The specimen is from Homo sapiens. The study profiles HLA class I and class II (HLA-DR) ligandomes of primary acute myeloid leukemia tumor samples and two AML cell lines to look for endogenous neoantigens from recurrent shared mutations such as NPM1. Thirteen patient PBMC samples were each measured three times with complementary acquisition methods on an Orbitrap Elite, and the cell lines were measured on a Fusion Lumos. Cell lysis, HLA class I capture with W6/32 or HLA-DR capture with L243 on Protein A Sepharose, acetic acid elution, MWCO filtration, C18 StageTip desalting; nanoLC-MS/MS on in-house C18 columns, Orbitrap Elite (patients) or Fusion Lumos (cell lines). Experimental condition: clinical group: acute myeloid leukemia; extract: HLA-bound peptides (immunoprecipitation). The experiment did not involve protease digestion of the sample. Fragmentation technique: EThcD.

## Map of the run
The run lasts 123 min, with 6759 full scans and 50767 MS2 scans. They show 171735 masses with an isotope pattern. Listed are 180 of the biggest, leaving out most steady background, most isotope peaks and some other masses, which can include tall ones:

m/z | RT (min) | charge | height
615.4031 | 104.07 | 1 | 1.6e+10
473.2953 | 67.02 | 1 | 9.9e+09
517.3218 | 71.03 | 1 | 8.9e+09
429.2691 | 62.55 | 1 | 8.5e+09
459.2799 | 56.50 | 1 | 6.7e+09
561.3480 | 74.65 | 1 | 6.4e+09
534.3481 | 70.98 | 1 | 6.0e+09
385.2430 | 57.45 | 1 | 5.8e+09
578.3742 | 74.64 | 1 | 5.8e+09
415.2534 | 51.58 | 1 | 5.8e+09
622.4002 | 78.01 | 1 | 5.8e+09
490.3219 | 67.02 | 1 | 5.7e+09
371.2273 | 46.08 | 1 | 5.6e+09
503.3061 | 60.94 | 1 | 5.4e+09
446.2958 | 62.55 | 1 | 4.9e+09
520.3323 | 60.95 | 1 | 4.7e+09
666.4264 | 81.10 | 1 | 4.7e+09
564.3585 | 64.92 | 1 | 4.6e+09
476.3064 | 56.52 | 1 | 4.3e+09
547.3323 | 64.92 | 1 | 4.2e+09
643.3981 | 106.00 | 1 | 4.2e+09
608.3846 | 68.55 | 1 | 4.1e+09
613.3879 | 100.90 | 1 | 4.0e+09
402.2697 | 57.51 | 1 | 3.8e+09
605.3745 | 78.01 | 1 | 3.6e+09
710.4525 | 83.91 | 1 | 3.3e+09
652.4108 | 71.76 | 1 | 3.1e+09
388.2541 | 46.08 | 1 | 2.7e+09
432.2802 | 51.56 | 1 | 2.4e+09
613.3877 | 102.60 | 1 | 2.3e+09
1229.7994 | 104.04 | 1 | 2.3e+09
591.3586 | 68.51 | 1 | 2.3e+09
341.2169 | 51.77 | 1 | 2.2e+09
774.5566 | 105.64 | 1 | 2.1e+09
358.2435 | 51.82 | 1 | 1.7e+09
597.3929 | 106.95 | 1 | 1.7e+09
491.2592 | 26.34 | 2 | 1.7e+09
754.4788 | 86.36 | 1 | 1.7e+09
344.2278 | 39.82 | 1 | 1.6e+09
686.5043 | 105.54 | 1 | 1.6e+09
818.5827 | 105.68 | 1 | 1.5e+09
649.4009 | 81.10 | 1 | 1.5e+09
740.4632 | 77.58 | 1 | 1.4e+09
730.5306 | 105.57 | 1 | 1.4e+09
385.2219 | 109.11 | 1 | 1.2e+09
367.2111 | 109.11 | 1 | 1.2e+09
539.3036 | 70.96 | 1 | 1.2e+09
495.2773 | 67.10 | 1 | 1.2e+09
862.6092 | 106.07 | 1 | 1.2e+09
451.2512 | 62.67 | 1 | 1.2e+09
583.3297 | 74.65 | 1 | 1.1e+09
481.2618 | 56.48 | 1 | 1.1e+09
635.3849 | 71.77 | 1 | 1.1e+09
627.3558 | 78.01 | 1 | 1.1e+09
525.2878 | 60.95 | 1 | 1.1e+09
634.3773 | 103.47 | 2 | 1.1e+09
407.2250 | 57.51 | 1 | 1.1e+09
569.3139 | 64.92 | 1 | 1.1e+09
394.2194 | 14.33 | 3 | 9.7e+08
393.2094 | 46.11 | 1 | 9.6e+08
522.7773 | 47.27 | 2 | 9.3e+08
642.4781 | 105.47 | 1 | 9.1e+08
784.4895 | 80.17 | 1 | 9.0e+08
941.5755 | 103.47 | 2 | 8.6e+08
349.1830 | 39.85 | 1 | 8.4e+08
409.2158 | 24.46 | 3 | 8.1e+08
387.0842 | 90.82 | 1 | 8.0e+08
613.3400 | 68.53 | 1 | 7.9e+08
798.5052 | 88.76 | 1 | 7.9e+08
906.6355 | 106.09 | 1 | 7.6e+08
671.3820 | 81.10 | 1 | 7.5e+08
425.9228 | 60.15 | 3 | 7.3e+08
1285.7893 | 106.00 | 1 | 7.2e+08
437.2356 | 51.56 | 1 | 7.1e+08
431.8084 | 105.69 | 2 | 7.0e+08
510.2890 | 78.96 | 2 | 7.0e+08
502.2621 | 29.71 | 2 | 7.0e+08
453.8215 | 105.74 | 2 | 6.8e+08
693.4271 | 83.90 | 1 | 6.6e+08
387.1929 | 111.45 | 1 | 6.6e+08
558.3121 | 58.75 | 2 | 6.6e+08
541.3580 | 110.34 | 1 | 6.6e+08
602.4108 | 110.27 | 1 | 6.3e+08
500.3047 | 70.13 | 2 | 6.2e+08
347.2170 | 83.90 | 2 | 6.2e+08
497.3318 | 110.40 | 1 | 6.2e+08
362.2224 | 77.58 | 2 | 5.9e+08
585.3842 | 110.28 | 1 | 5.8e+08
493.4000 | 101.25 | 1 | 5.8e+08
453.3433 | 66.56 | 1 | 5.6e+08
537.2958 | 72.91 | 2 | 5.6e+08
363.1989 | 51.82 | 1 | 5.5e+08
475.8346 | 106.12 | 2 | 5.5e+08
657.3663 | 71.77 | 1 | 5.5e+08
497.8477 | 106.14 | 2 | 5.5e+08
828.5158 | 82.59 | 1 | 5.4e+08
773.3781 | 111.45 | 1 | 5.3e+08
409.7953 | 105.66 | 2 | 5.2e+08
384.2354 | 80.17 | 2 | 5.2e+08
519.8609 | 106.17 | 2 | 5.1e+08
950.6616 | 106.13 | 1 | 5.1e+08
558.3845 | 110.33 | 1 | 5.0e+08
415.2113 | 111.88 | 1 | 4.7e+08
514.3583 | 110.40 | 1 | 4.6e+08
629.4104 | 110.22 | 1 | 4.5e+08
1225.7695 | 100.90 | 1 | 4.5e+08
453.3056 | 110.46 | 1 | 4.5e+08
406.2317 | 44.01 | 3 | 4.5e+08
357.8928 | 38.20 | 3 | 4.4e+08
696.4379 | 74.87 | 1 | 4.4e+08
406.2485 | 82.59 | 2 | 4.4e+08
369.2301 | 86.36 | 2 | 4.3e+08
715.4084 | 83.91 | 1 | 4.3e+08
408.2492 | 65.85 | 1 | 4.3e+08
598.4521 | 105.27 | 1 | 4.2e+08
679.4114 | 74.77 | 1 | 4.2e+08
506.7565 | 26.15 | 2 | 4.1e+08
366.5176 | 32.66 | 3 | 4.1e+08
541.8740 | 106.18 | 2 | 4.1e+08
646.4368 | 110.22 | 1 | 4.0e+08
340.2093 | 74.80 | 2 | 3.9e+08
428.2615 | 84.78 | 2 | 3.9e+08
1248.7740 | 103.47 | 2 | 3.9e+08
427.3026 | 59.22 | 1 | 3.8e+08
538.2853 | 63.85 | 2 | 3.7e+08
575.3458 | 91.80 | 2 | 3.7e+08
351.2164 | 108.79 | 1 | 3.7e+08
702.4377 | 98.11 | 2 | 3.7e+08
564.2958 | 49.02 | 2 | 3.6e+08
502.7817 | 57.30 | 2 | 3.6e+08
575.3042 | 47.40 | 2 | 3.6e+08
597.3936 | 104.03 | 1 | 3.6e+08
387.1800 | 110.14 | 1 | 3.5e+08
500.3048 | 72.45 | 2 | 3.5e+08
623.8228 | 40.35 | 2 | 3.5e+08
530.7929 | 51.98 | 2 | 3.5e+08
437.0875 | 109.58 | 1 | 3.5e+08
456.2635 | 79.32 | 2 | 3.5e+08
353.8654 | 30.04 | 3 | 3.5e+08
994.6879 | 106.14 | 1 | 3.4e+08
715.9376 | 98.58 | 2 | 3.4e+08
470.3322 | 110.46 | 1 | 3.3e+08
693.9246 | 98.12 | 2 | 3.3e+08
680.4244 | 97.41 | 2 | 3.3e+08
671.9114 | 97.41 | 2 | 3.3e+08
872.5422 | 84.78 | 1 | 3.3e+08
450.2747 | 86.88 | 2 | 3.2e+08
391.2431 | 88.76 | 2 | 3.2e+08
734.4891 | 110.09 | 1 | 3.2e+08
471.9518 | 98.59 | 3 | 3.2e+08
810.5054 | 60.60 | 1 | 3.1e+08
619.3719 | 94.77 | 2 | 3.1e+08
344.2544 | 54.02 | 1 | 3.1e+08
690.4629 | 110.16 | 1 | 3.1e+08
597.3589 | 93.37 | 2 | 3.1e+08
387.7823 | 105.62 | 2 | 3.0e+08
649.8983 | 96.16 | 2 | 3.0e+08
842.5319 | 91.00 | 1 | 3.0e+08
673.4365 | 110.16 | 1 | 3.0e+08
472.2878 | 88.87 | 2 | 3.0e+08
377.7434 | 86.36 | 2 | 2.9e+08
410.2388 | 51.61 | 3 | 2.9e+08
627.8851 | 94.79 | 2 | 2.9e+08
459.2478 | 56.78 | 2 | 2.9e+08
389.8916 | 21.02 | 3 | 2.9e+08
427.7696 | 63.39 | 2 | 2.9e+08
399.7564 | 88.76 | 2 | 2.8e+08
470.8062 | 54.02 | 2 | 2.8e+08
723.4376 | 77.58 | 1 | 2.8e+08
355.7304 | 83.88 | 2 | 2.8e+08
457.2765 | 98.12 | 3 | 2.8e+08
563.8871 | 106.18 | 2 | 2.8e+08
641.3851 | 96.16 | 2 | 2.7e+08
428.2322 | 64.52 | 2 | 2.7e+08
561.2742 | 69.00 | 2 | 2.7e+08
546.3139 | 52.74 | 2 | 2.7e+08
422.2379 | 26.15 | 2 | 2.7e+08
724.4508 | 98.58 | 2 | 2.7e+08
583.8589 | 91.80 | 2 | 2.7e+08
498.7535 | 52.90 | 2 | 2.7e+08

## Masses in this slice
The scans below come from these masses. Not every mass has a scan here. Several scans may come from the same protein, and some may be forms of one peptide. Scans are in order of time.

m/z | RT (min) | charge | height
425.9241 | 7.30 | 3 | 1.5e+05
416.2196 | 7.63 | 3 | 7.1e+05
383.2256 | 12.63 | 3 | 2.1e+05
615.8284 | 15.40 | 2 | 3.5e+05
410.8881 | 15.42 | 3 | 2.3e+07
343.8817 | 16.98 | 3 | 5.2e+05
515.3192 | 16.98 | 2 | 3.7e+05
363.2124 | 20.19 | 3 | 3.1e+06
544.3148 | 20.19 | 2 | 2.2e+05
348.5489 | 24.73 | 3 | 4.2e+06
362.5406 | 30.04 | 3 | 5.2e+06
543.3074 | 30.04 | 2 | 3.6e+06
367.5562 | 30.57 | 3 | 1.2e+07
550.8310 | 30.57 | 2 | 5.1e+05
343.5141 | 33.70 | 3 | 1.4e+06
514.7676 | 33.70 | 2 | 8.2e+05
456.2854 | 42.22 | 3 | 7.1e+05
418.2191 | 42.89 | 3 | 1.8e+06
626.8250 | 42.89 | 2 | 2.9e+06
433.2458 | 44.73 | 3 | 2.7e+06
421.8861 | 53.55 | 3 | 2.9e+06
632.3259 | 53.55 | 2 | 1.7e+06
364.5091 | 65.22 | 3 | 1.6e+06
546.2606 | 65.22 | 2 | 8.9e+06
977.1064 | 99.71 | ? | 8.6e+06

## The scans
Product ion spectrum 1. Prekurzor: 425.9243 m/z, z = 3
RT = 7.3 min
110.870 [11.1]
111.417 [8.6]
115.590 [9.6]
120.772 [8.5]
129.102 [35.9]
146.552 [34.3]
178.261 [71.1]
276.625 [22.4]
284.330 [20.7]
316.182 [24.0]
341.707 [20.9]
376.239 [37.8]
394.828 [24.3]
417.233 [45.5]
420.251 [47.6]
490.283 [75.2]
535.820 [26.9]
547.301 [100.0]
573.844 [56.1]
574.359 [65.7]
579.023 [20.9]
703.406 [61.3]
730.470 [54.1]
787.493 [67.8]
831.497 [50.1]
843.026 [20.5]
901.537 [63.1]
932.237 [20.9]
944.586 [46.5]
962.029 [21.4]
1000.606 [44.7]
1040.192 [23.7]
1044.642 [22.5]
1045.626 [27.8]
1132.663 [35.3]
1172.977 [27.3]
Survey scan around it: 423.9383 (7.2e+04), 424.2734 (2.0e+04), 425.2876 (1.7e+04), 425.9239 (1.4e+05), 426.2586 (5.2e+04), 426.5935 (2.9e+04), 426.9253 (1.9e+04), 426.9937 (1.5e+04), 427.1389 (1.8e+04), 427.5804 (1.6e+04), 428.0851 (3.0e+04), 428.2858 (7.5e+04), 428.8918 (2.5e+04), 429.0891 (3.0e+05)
Matched peaks: 730.47 [z6+], 787.49 [z7+ +G], 901.54 [z8+ +N], 1000.61 [z9+ +V], 376.24 [c3+ +KMV], 490.28 [c4+ +N], 547.30 [c5+ +G], 703.41 [c6+ +R], 831.50 [c7+ +K], 944.59 [c8+ +I], 1045.63 [c9+ +T], 573.84 [c10++ +T], 129.10 [y1-H2O+], 420.25 [precursor-NH3+++]
Match: KMVNGRKITTK [secure]
Protein: DnaJ homolog subfamily B member 6 (DNAJB6, O75190)

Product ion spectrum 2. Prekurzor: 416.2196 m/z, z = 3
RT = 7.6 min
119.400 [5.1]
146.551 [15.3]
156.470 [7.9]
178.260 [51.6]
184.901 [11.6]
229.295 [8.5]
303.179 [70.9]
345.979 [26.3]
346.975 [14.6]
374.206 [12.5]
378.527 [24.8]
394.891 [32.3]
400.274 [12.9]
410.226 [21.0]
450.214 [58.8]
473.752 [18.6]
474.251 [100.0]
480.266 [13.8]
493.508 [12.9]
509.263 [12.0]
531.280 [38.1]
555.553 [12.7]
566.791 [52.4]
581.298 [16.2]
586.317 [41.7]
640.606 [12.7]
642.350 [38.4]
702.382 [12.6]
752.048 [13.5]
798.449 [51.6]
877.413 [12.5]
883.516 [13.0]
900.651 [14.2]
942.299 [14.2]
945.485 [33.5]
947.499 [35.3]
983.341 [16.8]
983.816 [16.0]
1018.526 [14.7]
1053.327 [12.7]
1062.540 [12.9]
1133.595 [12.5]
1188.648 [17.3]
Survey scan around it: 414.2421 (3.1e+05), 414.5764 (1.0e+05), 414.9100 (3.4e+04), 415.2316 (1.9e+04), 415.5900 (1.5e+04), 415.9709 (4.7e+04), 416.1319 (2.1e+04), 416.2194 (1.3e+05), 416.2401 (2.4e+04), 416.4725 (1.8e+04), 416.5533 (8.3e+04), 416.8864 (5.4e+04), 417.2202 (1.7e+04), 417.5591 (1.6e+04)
Matched peaks: 642.35 [z6+], 798.45 [z7+ +R], 945.49 [z8+ +M[+15.9949]], 303.18 [c2+ +ER], 450.21 [c3+ +M[+15.9949]], 410.23 [c6++ +RRG], 947.50 [c7+ +Q], 474.25 [c7++], 531.28 [c8++ +N], 566.79 [c9++ +A], 394.89 [precursor-CH4SO+++]
Match: ERM[+15.9949]RRGQNAL [secure]
Protein: DnaJ homolog subfamily B member 6 (DNAJB6, O75190)

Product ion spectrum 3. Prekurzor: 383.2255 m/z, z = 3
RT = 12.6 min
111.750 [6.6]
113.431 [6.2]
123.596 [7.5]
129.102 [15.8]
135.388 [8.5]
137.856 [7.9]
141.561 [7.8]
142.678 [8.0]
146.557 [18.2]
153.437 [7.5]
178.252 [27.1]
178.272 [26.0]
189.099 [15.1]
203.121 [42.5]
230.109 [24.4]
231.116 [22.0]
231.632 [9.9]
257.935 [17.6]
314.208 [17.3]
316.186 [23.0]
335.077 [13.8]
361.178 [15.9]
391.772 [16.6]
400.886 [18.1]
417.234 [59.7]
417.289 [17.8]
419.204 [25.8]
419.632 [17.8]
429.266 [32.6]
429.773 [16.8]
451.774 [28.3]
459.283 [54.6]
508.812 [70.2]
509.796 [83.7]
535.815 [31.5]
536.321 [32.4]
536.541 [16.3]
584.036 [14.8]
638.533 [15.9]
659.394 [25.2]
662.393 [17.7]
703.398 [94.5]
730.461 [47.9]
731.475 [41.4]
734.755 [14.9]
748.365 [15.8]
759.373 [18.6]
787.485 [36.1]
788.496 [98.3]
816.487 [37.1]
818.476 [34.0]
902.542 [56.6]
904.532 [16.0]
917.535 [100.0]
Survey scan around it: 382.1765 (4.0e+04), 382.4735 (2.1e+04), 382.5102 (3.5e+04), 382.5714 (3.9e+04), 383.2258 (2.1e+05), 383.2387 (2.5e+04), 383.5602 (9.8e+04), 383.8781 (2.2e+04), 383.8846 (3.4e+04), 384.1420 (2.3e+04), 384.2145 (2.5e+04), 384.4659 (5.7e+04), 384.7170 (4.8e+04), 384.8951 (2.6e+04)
Relative to scan 1, the neutral mass is about 128.10 Da lighter. The peaks in common include that scan's z6+ and z7+. Shifted by that mass, divided by the ion's charge: scan 1's c5+ to 419.20 (c4+ here), c7+ to 703.40 (c6+ here), c8+ to 816.49 (c7+ here), c10++ to 509.80 (c9++ here).
Matched peaks: 917.54 [y8+], 459.28 [y8++], 508.81 [y9++ +V], 730.46 [z6+], 787.49 [z7+ +G], 231.12 [b2+ +MV], 419.20 [c4+], 703.40 [c6+ +RK], 816.49 [c7+ +I], 509.80 [c9++ +TT], 129.10 [y1-H2O+], 731.48 [z6+H+], 788.50 [z7+H+], 902.54 [z8+H+], 361.18 [c3-H+], 203.12 [a2+], 316.19 [internal ITT]
Match: MVNGRKITTK [secure]
Protein: DnaJ homolog subfamily B member 6 (DNAJB6, O75190)

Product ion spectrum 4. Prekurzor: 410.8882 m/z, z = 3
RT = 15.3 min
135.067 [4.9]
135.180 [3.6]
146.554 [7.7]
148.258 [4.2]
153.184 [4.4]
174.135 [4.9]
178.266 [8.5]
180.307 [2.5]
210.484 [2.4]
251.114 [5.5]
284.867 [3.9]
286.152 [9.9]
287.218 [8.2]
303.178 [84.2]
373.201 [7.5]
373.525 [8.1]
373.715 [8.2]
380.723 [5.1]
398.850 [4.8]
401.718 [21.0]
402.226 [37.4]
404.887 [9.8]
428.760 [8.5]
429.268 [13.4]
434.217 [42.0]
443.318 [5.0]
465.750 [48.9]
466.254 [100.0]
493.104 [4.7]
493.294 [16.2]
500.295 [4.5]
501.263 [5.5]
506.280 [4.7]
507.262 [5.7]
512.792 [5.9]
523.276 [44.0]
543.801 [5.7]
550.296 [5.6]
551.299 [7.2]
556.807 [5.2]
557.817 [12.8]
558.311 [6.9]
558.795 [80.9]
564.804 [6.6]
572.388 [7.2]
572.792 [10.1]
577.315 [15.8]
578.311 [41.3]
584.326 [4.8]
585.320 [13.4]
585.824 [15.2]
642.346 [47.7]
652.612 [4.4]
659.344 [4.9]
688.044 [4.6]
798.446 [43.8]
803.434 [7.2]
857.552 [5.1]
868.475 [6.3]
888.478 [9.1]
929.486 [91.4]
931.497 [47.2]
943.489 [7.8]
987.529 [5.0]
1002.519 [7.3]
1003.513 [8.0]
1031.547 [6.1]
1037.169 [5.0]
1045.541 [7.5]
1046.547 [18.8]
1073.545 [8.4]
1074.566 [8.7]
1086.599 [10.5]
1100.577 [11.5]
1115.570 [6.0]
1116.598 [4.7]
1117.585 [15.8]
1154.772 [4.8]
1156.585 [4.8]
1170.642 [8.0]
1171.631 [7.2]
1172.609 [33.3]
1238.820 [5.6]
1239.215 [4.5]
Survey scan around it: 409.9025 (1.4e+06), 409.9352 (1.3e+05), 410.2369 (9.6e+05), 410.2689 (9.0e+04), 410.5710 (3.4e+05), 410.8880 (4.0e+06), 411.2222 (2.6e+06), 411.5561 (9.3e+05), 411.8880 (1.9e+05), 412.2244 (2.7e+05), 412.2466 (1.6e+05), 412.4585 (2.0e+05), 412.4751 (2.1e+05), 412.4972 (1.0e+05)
Against scan 2, this peptide measures about 15.99 Da lighter. Shared peaks include that scan's c2+, z6+ and z7+. Shifted by that mass, divided by the ion's charge: scan 2's c3+ to 434.22, c6++ to 402.23, c7+ to 931.50, c7++ to 466.25, c8++ to 523.28.
Matched peaks: 642.35 [z6+], 798.45 [z7+ +R], 929.49 [z8+ +M], 286.15 [b2+ +ER], 303.18 [c2+ +ER], 434.22 [c3+ +M], 373.72 [c5++ +RR], 803.43 [c6+ +G], 402.23 [c6++], 931.50 [c7+ +Q], 466.25 [c7++], 1045.54 [c8+ +N], 523.28 [c8++], 558.80 [c9++ +A], 1086.60 [z9+H+], 135.07 [b2-NH3++], 1115.57 [c9-H+], 404.89 [precursor-H2O+++]
Match: ERMRRGQNAL [secure]
Protein: DnaJ homolog subfamily B member 6 (DNAJB6, O75190)

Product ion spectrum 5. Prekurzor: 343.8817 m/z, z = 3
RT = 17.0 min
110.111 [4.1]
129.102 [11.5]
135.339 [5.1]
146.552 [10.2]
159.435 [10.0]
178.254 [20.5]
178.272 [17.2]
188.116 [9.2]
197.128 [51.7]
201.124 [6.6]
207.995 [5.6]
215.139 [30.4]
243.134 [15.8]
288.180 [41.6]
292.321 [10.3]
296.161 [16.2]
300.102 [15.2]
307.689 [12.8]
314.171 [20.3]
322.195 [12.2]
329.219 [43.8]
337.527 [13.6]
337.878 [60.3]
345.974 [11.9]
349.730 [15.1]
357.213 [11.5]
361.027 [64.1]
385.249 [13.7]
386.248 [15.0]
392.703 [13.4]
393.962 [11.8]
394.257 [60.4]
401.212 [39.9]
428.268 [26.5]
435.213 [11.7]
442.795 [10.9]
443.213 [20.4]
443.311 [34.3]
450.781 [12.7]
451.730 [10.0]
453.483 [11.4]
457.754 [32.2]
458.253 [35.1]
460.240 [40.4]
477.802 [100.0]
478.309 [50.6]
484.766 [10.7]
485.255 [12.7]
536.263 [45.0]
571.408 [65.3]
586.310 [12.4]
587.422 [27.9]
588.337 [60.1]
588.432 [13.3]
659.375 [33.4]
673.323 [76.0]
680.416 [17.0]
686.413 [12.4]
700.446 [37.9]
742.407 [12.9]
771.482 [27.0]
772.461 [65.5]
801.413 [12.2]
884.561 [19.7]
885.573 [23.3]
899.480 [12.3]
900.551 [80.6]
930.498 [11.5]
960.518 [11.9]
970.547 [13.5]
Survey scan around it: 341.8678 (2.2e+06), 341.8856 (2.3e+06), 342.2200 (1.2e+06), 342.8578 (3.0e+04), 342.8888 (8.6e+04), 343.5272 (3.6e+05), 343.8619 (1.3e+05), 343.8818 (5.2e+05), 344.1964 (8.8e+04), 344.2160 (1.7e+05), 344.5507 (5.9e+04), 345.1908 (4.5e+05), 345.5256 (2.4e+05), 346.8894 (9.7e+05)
Matched peaks: 587.42 [y5+], 394.26 [y7++ +AE], 443.31 [z4+], 571.41 [z5+ +K], 700.45 [z6+ +E], 771.48 [z7+ +A], 386.25 [z7++], 884.56 [z8+ +I], 442.80 [z8++], 243.13 [b2+ +EI], 314.17 [b3+ +A], 443.21 [b4+ +E], 460.24 [c4+], 588.34 [c5+ +K], 659.38 [c6+ +A], 772.46 [c7+ +L], 900.55 [c8+ +K], 450.78 [c8++], 129.10 [y1-H2O+], 349.73 [y6-H2O++], 385.25 [y7-H2O++], 885.57 [z8+H+], 296.16 [b3-H2O+], 215.14 [a2+], 337.88 [precursor-H2O+++]
Match: EIAEKALKK [secure]
Protein: Heterogeneous nuclear ribonucleoprotein H (HNRNPH1, P31943) (or a close relative)

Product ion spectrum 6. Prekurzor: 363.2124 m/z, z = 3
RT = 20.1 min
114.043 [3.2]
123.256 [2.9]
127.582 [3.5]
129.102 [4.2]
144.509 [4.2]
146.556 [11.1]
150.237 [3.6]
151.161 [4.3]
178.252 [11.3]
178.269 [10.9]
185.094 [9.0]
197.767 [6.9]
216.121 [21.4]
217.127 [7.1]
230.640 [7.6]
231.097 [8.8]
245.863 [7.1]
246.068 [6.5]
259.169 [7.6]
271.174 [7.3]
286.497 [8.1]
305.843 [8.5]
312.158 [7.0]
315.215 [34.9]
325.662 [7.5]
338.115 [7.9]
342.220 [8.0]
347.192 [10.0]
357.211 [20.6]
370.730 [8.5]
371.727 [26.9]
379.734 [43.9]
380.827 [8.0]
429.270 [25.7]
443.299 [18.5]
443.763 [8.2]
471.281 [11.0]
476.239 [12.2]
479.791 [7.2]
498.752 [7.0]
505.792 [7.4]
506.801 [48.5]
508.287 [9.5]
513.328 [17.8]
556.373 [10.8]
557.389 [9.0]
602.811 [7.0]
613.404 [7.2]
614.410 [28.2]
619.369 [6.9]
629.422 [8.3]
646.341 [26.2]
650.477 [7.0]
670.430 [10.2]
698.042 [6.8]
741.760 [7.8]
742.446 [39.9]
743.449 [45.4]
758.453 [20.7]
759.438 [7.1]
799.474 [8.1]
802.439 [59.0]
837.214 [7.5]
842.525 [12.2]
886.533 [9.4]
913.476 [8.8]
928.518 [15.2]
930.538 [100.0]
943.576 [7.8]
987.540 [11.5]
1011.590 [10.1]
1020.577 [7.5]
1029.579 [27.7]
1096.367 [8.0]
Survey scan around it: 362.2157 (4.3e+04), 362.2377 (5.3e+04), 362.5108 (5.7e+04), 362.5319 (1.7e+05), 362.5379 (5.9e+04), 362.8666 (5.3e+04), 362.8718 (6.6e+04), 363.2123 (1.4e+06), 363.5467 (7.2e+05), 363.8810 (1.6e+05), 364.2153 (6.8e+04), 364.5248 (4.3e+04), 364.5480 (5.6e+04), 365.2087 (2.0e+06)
Matched peaks: 629.42 [y5+], 315.22 [y5++], 758.45 [y6+ +E], 379.73 [y6++], 429.27 [y7++ +V], 479.79 [y8++ +T], 443.30 [z3+ +RKR], 556.37 [z4+ +L], 613.40 [z5+ +G], 742.45 [z6+ +E], 371.73 [z6++], 231.10 [b2+ +ET], 347.19 [c3+ +ETV], 476.24 [c4+ +E], 646.34 [c6+ +GL], 802.44 [c7+ +R], 930.54 [c8+ +K], 370.73 [y6-H2O++], 471.28 [y8-NH3++], 557.39 [z4+H+], 614.41 [z5+H+], 743.45 [z6+H+], 842.53 [z7+H+], 943.58 [z8+H+], 312.16 [b3-H2O+], 357.21 [precursor-H2O+++]
Match: ETVEGLRKR [secure]
Protein: Midnolin (MIDN, Q504T8)

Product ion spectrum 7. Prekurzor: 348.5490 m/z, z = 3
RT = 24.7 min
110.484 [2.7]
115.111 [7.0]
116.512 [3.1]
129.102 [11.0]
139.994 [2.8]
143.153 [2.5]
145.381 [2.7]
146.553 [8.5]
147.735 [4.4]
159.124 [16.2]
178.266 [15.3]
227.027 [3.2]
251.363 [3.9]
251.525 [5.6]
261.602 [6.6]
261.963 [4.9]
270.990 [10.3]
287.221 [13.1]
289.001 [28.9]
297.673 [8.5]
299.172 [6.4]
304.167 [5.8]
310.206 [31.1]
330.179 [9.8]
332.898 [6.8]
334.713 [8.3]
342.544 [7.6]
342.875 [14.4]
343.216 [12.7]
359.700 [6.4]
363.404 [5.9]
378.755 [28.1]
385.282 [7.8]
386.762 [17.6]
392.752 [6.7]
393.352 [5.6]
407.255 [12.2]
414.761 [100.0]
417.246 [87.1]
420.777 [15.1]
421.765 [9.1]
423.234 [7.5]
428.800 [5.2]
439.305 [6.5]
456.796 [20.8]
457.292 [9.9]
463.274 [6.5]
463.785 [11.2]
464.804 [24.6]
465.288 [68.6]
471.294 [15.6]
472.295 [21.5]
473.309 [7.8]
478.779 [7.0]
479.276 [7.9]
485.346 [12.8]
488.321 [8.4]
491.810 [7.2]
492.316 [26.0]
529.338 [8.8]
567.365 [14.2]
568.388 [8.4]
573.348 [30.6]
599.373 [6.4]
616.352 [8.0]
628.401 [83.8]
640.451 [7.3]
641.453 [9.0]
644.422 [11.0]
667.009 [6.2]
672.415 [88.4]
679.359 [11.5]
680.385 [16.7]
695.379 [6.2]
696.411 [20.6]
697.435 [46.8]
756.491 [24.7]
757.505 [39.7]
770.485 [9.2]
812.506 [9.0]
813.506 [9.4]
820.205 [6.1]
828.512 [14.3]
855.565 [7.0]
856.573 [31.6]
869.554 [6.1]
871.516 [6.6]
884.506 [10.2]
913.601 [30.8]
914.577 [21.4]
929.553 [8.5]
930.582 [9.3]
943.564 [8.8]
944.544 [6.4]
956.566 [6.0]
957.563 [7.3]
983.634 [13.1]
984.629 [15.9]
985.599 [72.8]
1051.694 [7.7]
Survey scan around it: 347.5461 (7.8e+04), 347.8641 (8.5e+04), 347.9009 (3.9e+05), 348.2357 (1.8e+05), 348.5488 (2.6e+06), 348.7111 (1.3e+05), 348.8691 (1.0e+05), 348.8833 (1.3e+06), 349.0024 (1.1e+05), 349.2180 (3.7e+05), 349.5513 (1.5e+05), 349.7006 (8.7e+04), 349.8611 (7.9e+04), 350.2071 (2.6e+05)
Matched peaks: 488.32 [y4+], 644.42 [y5+ +R], 386.76 [y6++ +K], 464.80 [y8++ +GV], 310.21 [y8+++], 472.30 [z4+], 628.40 [z5+ +R], 756.49 [z6+ +K], 378.76 [z6++], 855.57 [z7+ +V], 456.80 [z8++ +G], 417.25 [c4+], 573.35 [c5+ +R], 672.42 [c6+ +V], 828.51 [c7+ +R], 414.76 [c7++], 929.55 [c8+ +T], 465.29 [c8++], 471.29 [y4-NH3+], 473.31 [z4+H+], 757.51 [z6+H+], 856.57 [z7+H+], 342.54 [precursor-H2O+++], 342.88 [precursor-NH3+++]
Match: DGVKRVRTL [secure]
Protein: Mitochondrial nucleoid-associated protein 1 (MTNAP1, Q9BSJ5)

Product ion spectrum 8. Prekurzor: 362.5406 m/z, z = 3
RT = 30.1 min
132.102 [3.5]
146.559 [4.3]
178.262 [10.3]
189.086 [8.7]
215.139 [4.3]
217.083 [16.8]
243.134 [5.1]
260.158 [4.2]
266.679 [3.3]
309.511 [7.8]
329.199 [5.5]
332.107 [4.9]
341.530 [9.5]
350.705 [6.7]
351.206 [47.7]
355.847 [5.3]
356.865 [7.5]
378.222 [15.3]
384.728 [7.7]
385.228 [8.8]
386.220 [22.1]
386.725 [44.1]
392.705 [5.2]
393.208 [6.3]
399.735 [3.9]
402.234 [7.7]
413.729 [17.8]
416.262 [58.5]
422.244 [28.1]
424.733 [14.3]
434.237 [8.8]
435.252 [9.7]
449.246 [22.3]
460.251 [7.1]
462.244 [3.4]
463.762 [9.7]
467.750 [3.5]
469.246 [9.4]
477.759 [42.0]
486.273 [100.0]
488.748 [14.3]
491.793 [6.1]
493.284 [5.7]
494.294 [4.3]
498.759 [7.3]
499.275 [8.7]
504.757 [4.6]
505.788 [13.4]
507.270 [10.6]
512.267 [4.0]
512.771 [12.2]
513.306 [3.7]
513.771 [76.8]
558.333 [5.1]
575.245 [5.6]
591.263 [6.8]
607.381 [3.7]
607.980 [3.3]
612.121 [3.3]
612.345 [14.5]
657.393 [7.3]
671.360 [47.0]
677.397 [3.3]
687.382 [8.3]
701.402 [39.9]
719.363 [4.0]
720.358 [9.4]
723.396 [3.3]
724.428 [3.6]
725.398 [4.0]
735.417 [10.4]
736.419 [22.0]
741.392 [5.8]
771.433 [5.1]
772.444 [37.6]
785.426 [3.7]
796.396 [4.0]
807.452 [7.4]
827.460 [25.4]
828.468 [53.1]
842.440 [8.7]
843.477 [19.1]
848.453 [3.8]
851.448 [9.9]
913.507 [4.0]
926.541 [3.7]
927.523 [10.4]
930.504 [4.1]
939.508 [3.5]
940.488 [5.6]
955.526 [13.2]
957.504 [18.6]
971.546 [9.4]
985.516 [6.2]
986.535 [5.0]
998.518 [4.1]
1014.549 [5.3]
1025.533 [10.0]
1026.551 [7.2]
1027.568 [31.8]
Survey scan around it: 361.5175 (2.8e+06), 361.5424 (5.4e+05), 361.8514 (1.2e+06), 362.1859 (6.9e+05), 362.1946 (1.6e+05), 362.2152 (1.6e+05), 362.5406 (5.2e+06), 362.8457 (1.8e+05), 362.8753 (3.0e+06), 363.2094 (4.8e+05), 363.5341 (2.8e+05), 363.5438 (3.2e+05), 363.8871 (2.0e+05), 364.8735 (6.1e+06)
Matched peaks: 132.10 [y1+ +L], 260.16 [y2+ +Q], 402.23 [y4+ +AA], 558.33 [y5+ +R], 687.38 [y6+ +E], 843.48 [y7+ +R], 422.24 [y7++], 386.22 [z4+], 671.36 [z6+ +ER], 827.46 [z7+ +R], 243.13 [b2+ +LE], 413.73 [b7++], 477.76 [b8++ +Q], 416.26 [c3+ +LER], 701.40 [c5+ +ER], 351.21 [c5++], 772.44 [c6+ +A], 386.73 [c6++], 971.55 [c8+ +AQ], 486.27 [c8++], 828.47 [z7+H+], 469.25 [b8-NH3++], 771.43 [c6-H+], 215.14 [a2+], 356.87 [precursor-NH3+++]
Match: LERERAAQL [secure]
Protein: Wings apart-like protein homolog (WAPL, Q7Z5K2)

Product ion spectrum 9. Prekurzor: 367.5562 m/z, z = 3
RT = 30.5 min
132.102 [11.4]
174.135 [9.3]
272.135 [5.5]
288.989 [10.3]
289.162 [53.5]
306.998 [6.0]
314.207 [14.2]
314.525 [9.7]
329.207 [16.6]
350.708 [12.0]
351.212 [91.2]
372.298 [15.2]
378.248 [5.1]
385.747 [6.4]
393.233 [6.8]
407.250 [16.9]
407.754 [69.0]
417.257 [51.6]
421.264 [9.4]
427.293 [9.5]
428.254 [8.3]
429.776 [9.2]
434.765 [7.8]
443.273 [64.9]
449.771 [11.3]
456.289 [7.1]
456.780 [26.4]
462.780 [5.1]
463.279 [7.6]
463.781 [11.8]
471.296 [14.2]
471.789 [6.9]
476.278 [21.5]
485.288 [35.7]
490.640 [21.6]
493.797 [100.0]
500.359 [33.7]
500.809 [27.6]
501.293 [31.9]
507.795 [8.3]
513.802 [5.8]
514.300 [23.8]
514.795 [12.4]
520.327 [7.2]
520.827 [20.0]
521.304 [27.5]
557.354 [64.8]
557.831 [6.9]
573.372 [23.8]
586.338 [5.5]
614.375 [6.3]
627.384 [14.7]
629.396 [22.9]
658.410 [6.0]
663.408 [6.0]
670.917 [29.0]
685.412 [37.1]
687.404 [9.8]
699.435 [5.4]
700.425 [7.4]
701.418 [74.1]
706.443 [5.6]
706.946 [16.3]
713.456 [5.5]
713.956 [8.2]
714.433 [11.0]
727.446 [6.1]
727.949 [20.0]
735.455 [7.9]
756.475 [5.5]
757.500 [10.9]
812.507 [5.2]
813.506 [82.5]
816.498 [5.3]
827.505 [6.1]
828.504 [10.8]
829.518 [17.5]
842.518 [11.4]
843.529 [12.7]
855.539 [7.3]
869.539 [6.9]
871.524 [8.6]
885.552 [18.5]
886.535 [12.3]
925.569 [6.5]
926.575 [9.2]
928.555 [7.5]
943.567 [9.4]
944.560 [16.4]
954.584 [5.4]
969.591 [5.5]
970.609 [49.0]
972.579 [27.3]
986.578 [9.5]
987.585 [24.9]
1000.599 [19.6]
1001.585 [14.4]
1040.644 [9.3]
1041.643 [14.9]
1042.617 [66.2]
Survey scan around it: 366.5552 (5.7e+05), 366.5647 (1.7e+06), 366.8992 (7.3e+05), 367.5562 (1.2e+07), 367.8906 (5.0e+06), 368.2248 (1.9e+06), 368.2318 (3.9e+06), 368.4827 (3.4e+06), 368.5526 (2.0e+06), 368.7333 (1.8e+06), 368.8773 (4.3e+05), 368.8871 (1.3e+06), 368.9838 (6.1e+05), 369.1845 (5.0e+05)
Matched peaks: 132.10 [y1+ +L], 573.37 [y5+], 829.52 [y7+ +KQ], 557.35 [z5+], 685.41 [z6+ +Q], 813.51 [z7+ +K], 272.14 [b2+ +DR], 434.77 [b7++], 485.29 [b8++ +T], 289.16 [c2+ +DR], 417.26 [c3+ +K], 407.75 [c6++ +QRL], 443.27 [c7++ +A], 986.58 [c8+ +T], 493.80 [c8++], 812.51 [y7-NH3+], 476.28 [b8-H2O++]
Match: DRKQRLATL [secure]
Protein: DNA repair protein RAD51 homolog 3 (RAD51C, O43502)

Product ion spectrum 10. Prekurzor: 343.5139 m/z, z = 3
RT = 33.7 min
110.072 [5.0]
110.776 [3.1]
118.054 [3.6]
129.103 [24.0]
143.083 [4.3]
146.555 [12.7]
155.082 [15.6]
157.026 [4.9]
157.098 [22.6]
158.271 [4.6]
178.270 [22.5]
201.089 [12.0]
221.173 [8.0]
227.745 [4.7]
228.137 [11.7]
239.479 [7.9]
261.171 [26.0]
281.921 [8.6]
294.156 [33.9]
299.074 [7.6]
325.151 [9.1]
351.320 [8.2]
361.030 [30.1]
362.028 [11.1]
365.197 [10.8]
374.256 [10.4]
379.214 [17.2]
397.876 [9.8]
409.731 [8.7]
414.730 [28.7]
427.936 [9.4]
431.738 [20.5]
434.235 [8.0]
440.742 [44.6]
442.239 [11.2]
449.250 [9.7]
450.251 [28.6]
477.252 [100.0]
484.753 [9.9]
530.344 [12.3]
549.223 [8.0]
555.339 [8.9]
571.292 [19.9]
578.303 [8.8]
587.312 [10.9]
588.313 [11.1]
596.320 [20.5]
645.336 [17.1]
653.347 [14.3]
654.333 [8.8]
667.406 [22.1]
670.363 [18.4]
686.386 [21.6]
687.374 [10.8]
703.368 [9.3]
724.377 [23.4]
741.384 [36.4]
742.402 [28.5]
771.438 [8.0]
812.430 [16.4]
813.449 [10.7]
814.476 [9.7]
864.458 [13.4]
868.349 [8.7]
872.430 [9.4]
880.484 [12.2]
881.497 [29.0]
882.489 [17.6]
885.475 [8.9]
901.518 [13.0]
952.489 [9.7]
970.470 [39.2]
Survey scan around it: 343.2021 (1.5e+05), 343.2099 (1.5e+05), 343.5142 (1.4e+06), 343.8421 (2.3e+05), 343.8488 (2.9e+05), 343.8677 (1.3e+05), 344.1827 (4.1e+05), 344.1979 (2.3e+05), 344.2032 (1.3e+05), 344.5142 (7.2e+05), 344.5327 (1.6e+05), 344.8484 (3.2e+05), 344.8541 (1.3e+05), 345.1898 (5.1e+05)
Matched peaks: 450.25 [y4+], 587.31 [y5+ +H], 294.16 [y5++], 686.39 [y6+ +V], 379.21 [y7++ +A], 414.73 [y8++ +A], 434.24 [z4+], 571.29 [z5+ +H], 670.36 [z6+ +V], 741.38 [z7+ +A], 812.43 [z8+ +A], 442.24 [z9++ +A], 201.09 [b2+ +EA], 596.32 [c6+], 653.35 [c7+ +G], 724.38 [c8+ +A], 880.48 [c9+ +R], 440.74 [c9++], 742.40 [z7+H+], 813.45 [z8+H+], 325.15 [b4-H2O+], 365.20 [internal AVHG], 110.07 [imm H]
Match: EAAAVHGARF [secure]
Protein: RNA-binding protein 26 (RBM26, Q5T8P6)

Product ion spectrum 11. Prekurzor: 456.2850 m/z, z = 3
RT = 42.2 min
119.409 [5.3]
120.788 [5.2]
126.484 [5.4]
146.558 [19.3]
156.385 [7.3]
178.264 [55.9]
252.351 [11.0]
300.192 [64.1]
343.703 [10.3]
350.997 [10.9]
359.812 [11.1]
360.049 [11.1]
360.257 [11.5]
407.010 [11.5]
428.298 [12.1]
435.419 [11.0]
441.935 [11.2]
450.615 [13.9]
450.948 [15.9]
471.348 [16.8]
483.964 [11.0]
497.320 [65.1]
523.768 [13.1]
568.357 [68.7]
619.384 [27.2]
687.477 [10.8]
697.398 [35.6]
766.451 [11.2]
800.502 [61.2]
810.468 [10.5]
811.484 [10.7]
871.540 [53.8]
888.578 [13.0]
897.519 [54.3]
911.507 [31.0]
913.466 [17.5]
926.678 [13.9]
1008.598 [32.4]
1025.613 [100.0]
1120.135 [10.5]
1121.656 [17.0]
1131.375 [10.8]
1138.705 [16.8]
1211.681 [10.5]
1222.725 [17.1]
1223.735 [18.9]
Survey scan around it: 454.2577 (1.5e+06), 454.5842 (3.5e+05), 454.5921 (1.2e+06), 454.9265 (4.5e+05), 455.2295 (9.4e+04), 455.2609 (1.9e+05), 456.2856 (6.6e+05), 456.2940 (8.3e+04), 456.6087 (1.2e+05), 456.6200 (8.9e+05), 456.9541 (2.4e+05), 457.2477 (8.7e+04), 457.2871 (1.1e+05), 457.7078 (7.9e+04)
Matched peaks: 687.48 [y6+], 471.35 [z4+], 800.50 [z7+ +ELS], 871.54 [z8+ +A], 1222.73 [z11+ +TIH], 1008.60 [b9+], 1121.66 [b10+ +L], 360.26 [c3+ +KTI], 497.32 [c4+ +H], 568.36 [c5+ +A], 697.40 [c6+ +E], 897.52 [c8+ +LS], 1025.61 [c9+ +K], 1138.71 [c10+ +L], 619.38 [c11++ +V], 1223.74 [z11+H+], 450.62 [precursor-NH3+++], 450.95 [precursor-NH3+++ M+1]
Match: KTIHAELSKLVK [secure]
Protein: Peptidyl-prolyl cis-trans isomerase FKBP8 (FKBP8, Q14318)

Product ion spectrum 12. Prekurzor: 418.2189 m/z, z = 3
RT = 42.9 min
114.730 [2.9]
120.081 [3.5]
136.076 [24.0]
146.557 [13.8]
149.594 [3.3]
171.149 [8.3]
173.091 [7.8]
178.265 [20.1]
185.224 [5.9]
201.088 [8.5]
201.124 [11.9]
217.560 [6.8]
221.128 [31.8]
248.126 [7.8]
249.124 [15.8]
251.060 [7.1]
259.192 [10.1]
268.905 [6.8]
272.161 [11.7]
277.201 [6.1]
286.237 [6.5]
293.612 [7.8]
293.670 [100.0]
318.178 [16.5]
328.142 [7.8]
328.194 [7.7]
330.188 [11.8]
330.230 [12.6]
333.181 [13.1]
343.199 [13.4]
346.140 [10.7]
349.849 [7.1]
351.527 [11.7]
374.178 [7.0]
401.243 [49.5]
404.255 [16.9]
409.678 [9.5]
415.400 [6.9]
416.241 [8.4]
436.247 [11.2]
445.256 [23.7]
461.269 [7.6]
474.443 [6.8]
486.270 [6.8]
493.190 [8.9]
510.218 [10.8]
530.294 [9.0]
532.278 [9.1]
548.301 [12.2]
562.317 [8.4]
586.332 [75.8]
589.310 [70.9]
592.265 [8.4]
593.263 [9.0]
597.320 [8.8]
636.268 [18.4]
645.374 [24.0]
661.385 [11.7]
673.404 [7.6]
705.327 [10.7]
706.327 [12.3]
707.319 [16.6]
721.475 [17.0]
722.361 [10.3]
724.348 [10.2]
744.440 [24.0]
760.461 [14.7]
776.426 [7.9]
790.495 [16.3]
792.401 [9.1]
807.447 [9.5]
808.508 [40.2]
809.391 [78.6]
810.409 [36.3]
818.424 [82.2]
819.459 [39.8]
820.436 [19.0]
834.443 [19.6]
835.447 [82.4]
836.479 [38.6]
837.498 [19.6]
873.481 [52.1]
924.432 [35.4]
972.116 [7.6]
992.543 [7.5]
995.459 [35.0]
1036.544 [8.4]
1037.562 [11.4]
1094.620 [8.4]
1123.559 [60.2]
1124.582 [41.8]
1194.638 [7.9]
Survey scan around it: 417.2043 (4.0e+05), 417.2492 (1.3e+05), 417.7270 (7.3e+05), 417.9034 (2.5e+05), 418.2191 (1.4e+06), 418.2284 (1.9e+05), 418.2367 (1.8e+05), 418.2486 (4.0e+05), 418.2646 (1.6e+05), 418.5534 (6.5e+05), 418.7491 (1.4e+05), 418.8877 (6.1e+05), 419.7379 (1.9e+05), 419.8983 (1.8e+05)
Matched peaks: 461.27 [y4+], 548.30 [y5+ +S], 661.39 [y6+ +L], 760.46 [y7+ +V], 351.53 [y9+++ +YE], 259.19 [z2+ +KK], 330.23 [z3+ +A], 445.26 [z4+ +D], 532.28 [z5+ +S], 645.37 [z6+ +L], 744.44 [z7+ +V], 873.48 [z8+ +E], 1036.54 [z9+ +Y], 201.09 [b2+ +EA], 493.19 [b4+ +YE], 592.27 [b5+ +V], 510.22 [c4+], 722.36 [c6+ +VL], 809.39 [c7+ +S], 924.43 [c8+ +D], 995.46 [c9+ +A], 1123.56 [c10+ +K], 530.29 [y5-H2O+], 436.25 [y8-H2O++], 346.14 [b3-H2O+], 173.09 [a2+], 136.08 [imm Y]
Match: EAYEVLSDAKK [secure]
Protein: DnaJ homolog subfamily B member 6 (DNAJB6, O75190) (or a close relative)

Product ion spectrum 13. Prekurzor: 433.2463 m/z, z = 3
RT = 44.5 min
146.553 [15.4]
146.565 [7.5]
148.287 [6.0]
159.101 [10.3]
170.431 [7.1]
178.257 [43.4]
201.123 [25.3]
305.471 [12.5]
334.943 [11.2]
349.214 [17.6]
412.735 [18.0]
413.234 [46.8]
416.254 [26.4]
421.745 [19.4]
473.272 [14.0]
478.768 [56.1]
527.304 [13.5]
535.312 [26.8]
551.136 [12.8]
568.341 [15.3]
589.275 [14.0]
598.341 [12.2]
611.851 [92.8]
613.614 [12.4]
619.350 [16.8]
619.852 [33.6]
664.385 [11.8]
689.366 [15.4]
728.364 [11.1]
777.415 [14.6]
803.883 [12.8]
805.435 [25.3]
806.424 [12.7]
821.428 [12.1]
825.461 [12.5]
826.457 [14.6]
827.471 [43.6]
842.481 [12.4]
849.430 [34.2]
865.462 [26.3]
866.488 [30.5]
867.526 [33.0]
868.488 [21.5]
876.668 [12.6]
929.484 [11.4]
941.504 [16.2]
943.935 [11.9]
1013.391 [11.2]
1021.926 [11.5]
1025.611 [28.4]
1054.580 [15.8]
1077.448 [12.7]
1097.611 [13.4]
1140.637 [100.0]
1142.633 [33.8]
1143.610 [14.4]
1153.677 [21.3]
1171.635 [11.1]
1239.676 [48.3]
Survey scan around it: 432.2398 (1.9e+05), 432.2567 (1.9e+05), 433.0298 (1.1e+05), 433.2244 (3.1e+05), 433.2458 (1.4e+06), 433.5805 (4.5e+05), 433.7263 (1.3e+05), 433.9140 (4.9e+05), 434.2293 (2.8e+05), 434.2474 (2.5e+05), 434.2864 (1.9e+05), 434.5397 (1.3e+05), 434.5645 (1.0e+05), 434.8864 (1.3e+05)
Matched peaks: 842.48 [y7+], 421.75 [y7++], 478.77 [y8++ +N], 535.31 [y9++ +I], 159.10 [z1+ +R], 826.46 [z7+], 527.30 [z9++ +IN], 473.27 [c4+], 827.47 [c7+ +TPR], 1025.61 [c9+ +VV], 1140.64 [c10+ +D], 825.46 [y7-NH3+], 412.74 [y7-H2O++], 413.23 [y7-NH3++], 201.12 [a2+]
Match: EVINTPRVVDR [secure]
Protein: Importin subunit alpha-7 (KPNA6, O60684)

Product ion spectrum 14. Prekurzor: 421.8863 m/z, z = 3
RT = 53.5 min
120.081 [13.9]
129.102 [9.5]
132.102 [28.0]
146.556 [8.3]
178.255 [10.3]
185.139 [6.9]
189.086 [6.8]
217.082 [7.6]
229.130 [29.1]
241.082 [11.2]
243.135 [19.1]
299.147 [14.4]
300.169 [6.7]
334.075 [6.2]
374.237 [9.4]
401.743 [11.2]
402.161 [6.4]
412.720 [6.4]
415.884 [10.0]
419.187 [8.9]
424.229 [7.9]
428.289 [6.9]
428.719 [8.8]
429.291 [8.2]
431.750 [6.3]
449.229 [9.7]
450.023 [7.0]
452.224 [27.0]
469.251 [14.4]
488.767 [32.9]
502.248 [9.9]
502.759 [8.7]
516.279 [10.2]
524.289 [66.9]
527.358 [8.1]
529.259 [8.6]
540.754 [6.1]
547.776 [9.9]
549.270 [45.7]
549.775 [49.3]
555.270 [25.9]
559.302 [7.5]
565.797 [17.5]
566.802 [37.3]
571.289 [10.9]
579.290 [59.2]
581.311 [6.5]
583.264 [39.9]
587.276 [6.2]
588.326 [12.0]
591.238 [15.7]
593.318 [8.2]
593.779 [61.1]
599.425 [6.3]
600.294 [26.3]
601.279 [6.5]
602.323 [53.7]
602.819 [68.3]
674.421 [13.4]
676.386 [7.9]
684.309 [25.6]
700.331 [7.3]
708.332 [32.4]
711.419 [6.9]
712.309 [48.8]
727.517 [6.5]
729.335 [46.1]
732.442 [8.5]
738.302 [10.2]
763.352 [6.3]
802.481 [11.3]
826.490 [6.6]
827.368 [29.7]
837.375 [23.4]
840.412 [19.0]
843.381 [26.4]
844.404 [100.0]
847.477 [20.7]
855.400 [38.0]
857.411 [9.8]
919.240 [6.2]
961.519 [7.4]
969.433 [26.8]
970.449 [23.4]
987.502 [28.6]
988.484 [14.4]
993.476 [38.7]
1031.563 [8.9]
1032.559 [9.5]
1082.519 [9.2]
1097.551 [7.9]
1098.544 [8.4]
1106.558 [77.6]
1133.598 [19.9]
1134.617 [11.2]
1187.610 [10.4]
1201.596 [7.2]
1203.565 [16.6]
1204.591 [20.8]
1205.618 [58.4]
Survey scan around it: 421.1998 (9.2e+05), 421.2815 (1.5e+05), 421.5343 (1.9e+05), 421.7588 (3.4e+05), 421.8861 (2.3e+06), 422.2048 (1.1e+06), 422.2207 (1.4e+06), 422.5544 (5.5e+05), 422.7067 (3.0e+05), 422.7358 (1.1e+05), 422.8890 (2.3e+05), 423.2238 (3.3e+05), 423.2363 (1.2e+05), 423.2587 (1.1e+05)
Matched peaks: 374.24 [y6++], 431.75 [y7++ +D], 488.77 [y8++ +N], 524.29 [y9++ +A], 428.29 [z3+ +RLR], 527.36 [z4+ +V], 674.42 [z5+ +F], 1031.56 [z9+], 516.28 [z9++], 566.80 [z10++ +T], 217.08 [b2+ +DT], 402.16 [b4+ +AN], 419.19 [c4+], 591.24 [c6+ +DG], 738.30 [c7+ +F], 837.38 [c8+ +V], 993.48 [c9+ +R], 1106.56 [c10+ +L], 565.80 [y10-H2O++], 429.29 [z3+H+], 847.48 [z7+H+], 961.52 [z8+H+], 1032.56 [z9+H+], 189.09 [a2+], 415.88 [precursor-H2O+++], 120.08 [imm F]
Match: DTANDGFVRLR [secure]
Protein: Heterogeneous nuclear ribonucleoprotein H (HNRNPH1, P31943) (or a close relative)

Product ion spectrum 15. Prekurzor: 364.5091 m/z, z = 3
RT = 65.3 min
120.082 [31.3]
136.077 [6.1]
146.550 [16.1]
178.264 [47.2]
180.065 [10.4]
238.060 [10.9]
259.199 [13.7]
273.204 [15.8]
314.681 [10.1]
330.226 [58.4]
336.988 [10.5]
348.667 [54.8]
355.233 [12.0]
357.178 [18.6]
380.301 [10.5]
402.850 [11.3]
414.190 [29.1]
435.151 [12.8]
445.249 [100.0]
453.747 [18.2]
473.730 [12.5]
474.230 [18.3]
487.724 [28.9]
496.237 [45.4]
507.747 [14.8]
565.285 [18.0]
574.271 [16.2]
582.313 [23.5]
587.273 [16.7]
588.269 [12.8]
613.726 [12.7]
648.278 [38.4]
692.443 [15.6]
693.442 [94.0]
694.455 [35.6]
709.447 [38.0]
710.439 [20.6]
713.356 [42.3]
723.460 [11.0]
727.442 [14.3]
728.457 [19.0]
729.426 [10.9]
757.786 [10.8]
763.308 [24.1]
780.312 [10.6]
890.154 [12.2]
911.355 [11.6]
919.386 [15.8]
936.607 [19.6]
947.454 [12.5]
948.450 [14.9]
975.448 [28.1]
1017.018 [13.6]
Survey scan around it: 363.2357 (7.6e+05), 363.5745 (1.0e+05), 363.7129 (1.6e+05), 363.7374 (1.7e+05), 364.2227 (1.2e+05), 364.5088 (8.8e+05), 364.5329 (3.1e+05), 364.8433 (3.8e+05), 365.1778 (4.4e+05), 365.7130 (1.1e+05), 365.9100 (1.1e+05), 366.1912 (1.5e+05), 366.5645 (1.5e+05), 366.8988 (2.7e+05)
Matched peaks: 648.28 [z5+], 763.31 [z6+ +D], 919.39 [z8+ +VG], 565.29 [b5+], 348.67 [b6++ +M], 414.19 [b7++ +M], 487.72 [b8++ +F], 273.20 [c2+ +RV], 330.23 [c3+ +G], 445.25 [c4+ +D], 582.31 [c5+ +H], 713.36 [c6+ +M], 357.18 [c6++], 496.24 [c8++ +MF], 120.08 [imm F]
Match: RVGDHMMFV [secure]
Protein: Midnolin (MIDN, Q504T8)

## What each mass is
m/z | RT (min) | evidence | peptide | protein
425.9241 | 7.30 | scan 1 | KMVNGRKITTK | DNAJB6
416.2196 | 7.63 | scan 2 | ERM[+15.9949]RRGQNAL | DNAJB6
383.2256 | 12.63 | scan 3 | MVNGRKITTK | DNAJB6
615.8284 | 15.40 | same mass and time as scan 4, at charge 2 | ERMRRGQNAL | DNAJB6
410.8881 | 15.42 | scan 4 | ERMRRGQNAL | DNAJB6
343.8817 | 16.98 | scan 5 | EIAEKALKK | HNRNPH1 (or a close relative)
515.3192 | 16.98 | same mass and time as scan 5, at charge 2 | EIAEKALKK | HNRNPH1 (or a close relative)
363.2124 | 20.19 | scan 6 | ETVEGLRKR | MIDN
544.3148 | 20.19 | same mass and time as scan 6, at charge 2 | ETVEGLRKR | MIDN
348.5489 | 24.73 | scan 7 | DGVKRVRTL | MTNAP1
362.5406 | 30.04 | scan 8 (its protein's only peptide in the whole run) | LERERAAQL | WAPL (rests on one peptide)
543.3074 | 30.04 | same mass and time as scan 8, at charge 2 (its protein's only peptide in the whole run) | LERERAAQL | WAPL (rests on one peptide)
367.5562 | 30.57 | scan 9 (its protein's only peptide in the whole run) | DRKQRLATL | RAD51C (rests on one peptide)
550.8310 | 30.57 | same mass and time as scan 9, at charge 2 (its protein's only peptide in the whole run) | DRKQRLATL | RAD51C (rests on one peptide)
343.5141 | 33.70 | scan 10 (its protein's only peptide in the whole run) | EAAAVHGARF | RBM26 (rests on one peptide)
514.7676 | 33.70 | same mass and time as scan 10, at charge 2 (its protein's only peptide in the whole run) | EAAAVHGARF | RBM26 (rests on one peptide)
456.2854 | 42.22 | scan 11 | KTIHAELSKLVK | FKBP8
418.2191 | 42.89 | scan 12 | EAYEVLSDAKK | DNAJB6 (or a close relative)
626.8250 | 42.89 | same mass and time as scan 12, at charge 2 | EAYEVLSDAKK | DNAJB6 (or a close relative)
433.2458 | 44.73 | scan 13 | EVINTPRVVDR | KPNA6
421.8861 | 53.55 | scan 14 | DTANDGFVRLR | HNRNPH1 (or a close relative)
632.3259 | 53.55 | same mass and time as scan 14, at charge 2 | DTANDGFVRLR | HNRNPH1 (or a close relative)
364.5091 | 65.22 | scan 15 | RVGDHMMFV | MIDN
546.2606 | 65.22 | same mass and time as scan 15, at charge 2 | RVGDHMMFV | MIDN
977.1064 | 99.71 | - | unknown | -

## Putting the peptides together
- Scans 1, 2, 3, 4 and 12: 4 peptides of DnaJ homolog subfamily B member 6 (DNAJB6, O75190). These scans cover residues 51-61, 196-206 and 241-250 of its 326 residues. 1 of the peptides could also come from a close relative.
- Scans 5 and 14: 2 peptides of Heterogeneous nuclear ribonucleoprotein H (HNRNPH1, P31943). These scans cover residues 106-116 and 163-171 of its 449 residues. Each could also come from a close relative.
- Scans 6 and 15: 2 peptides of Midnolin (MIDN, Q504T8). These scans cover residues 51-59 and 144-152 of its 468 residues.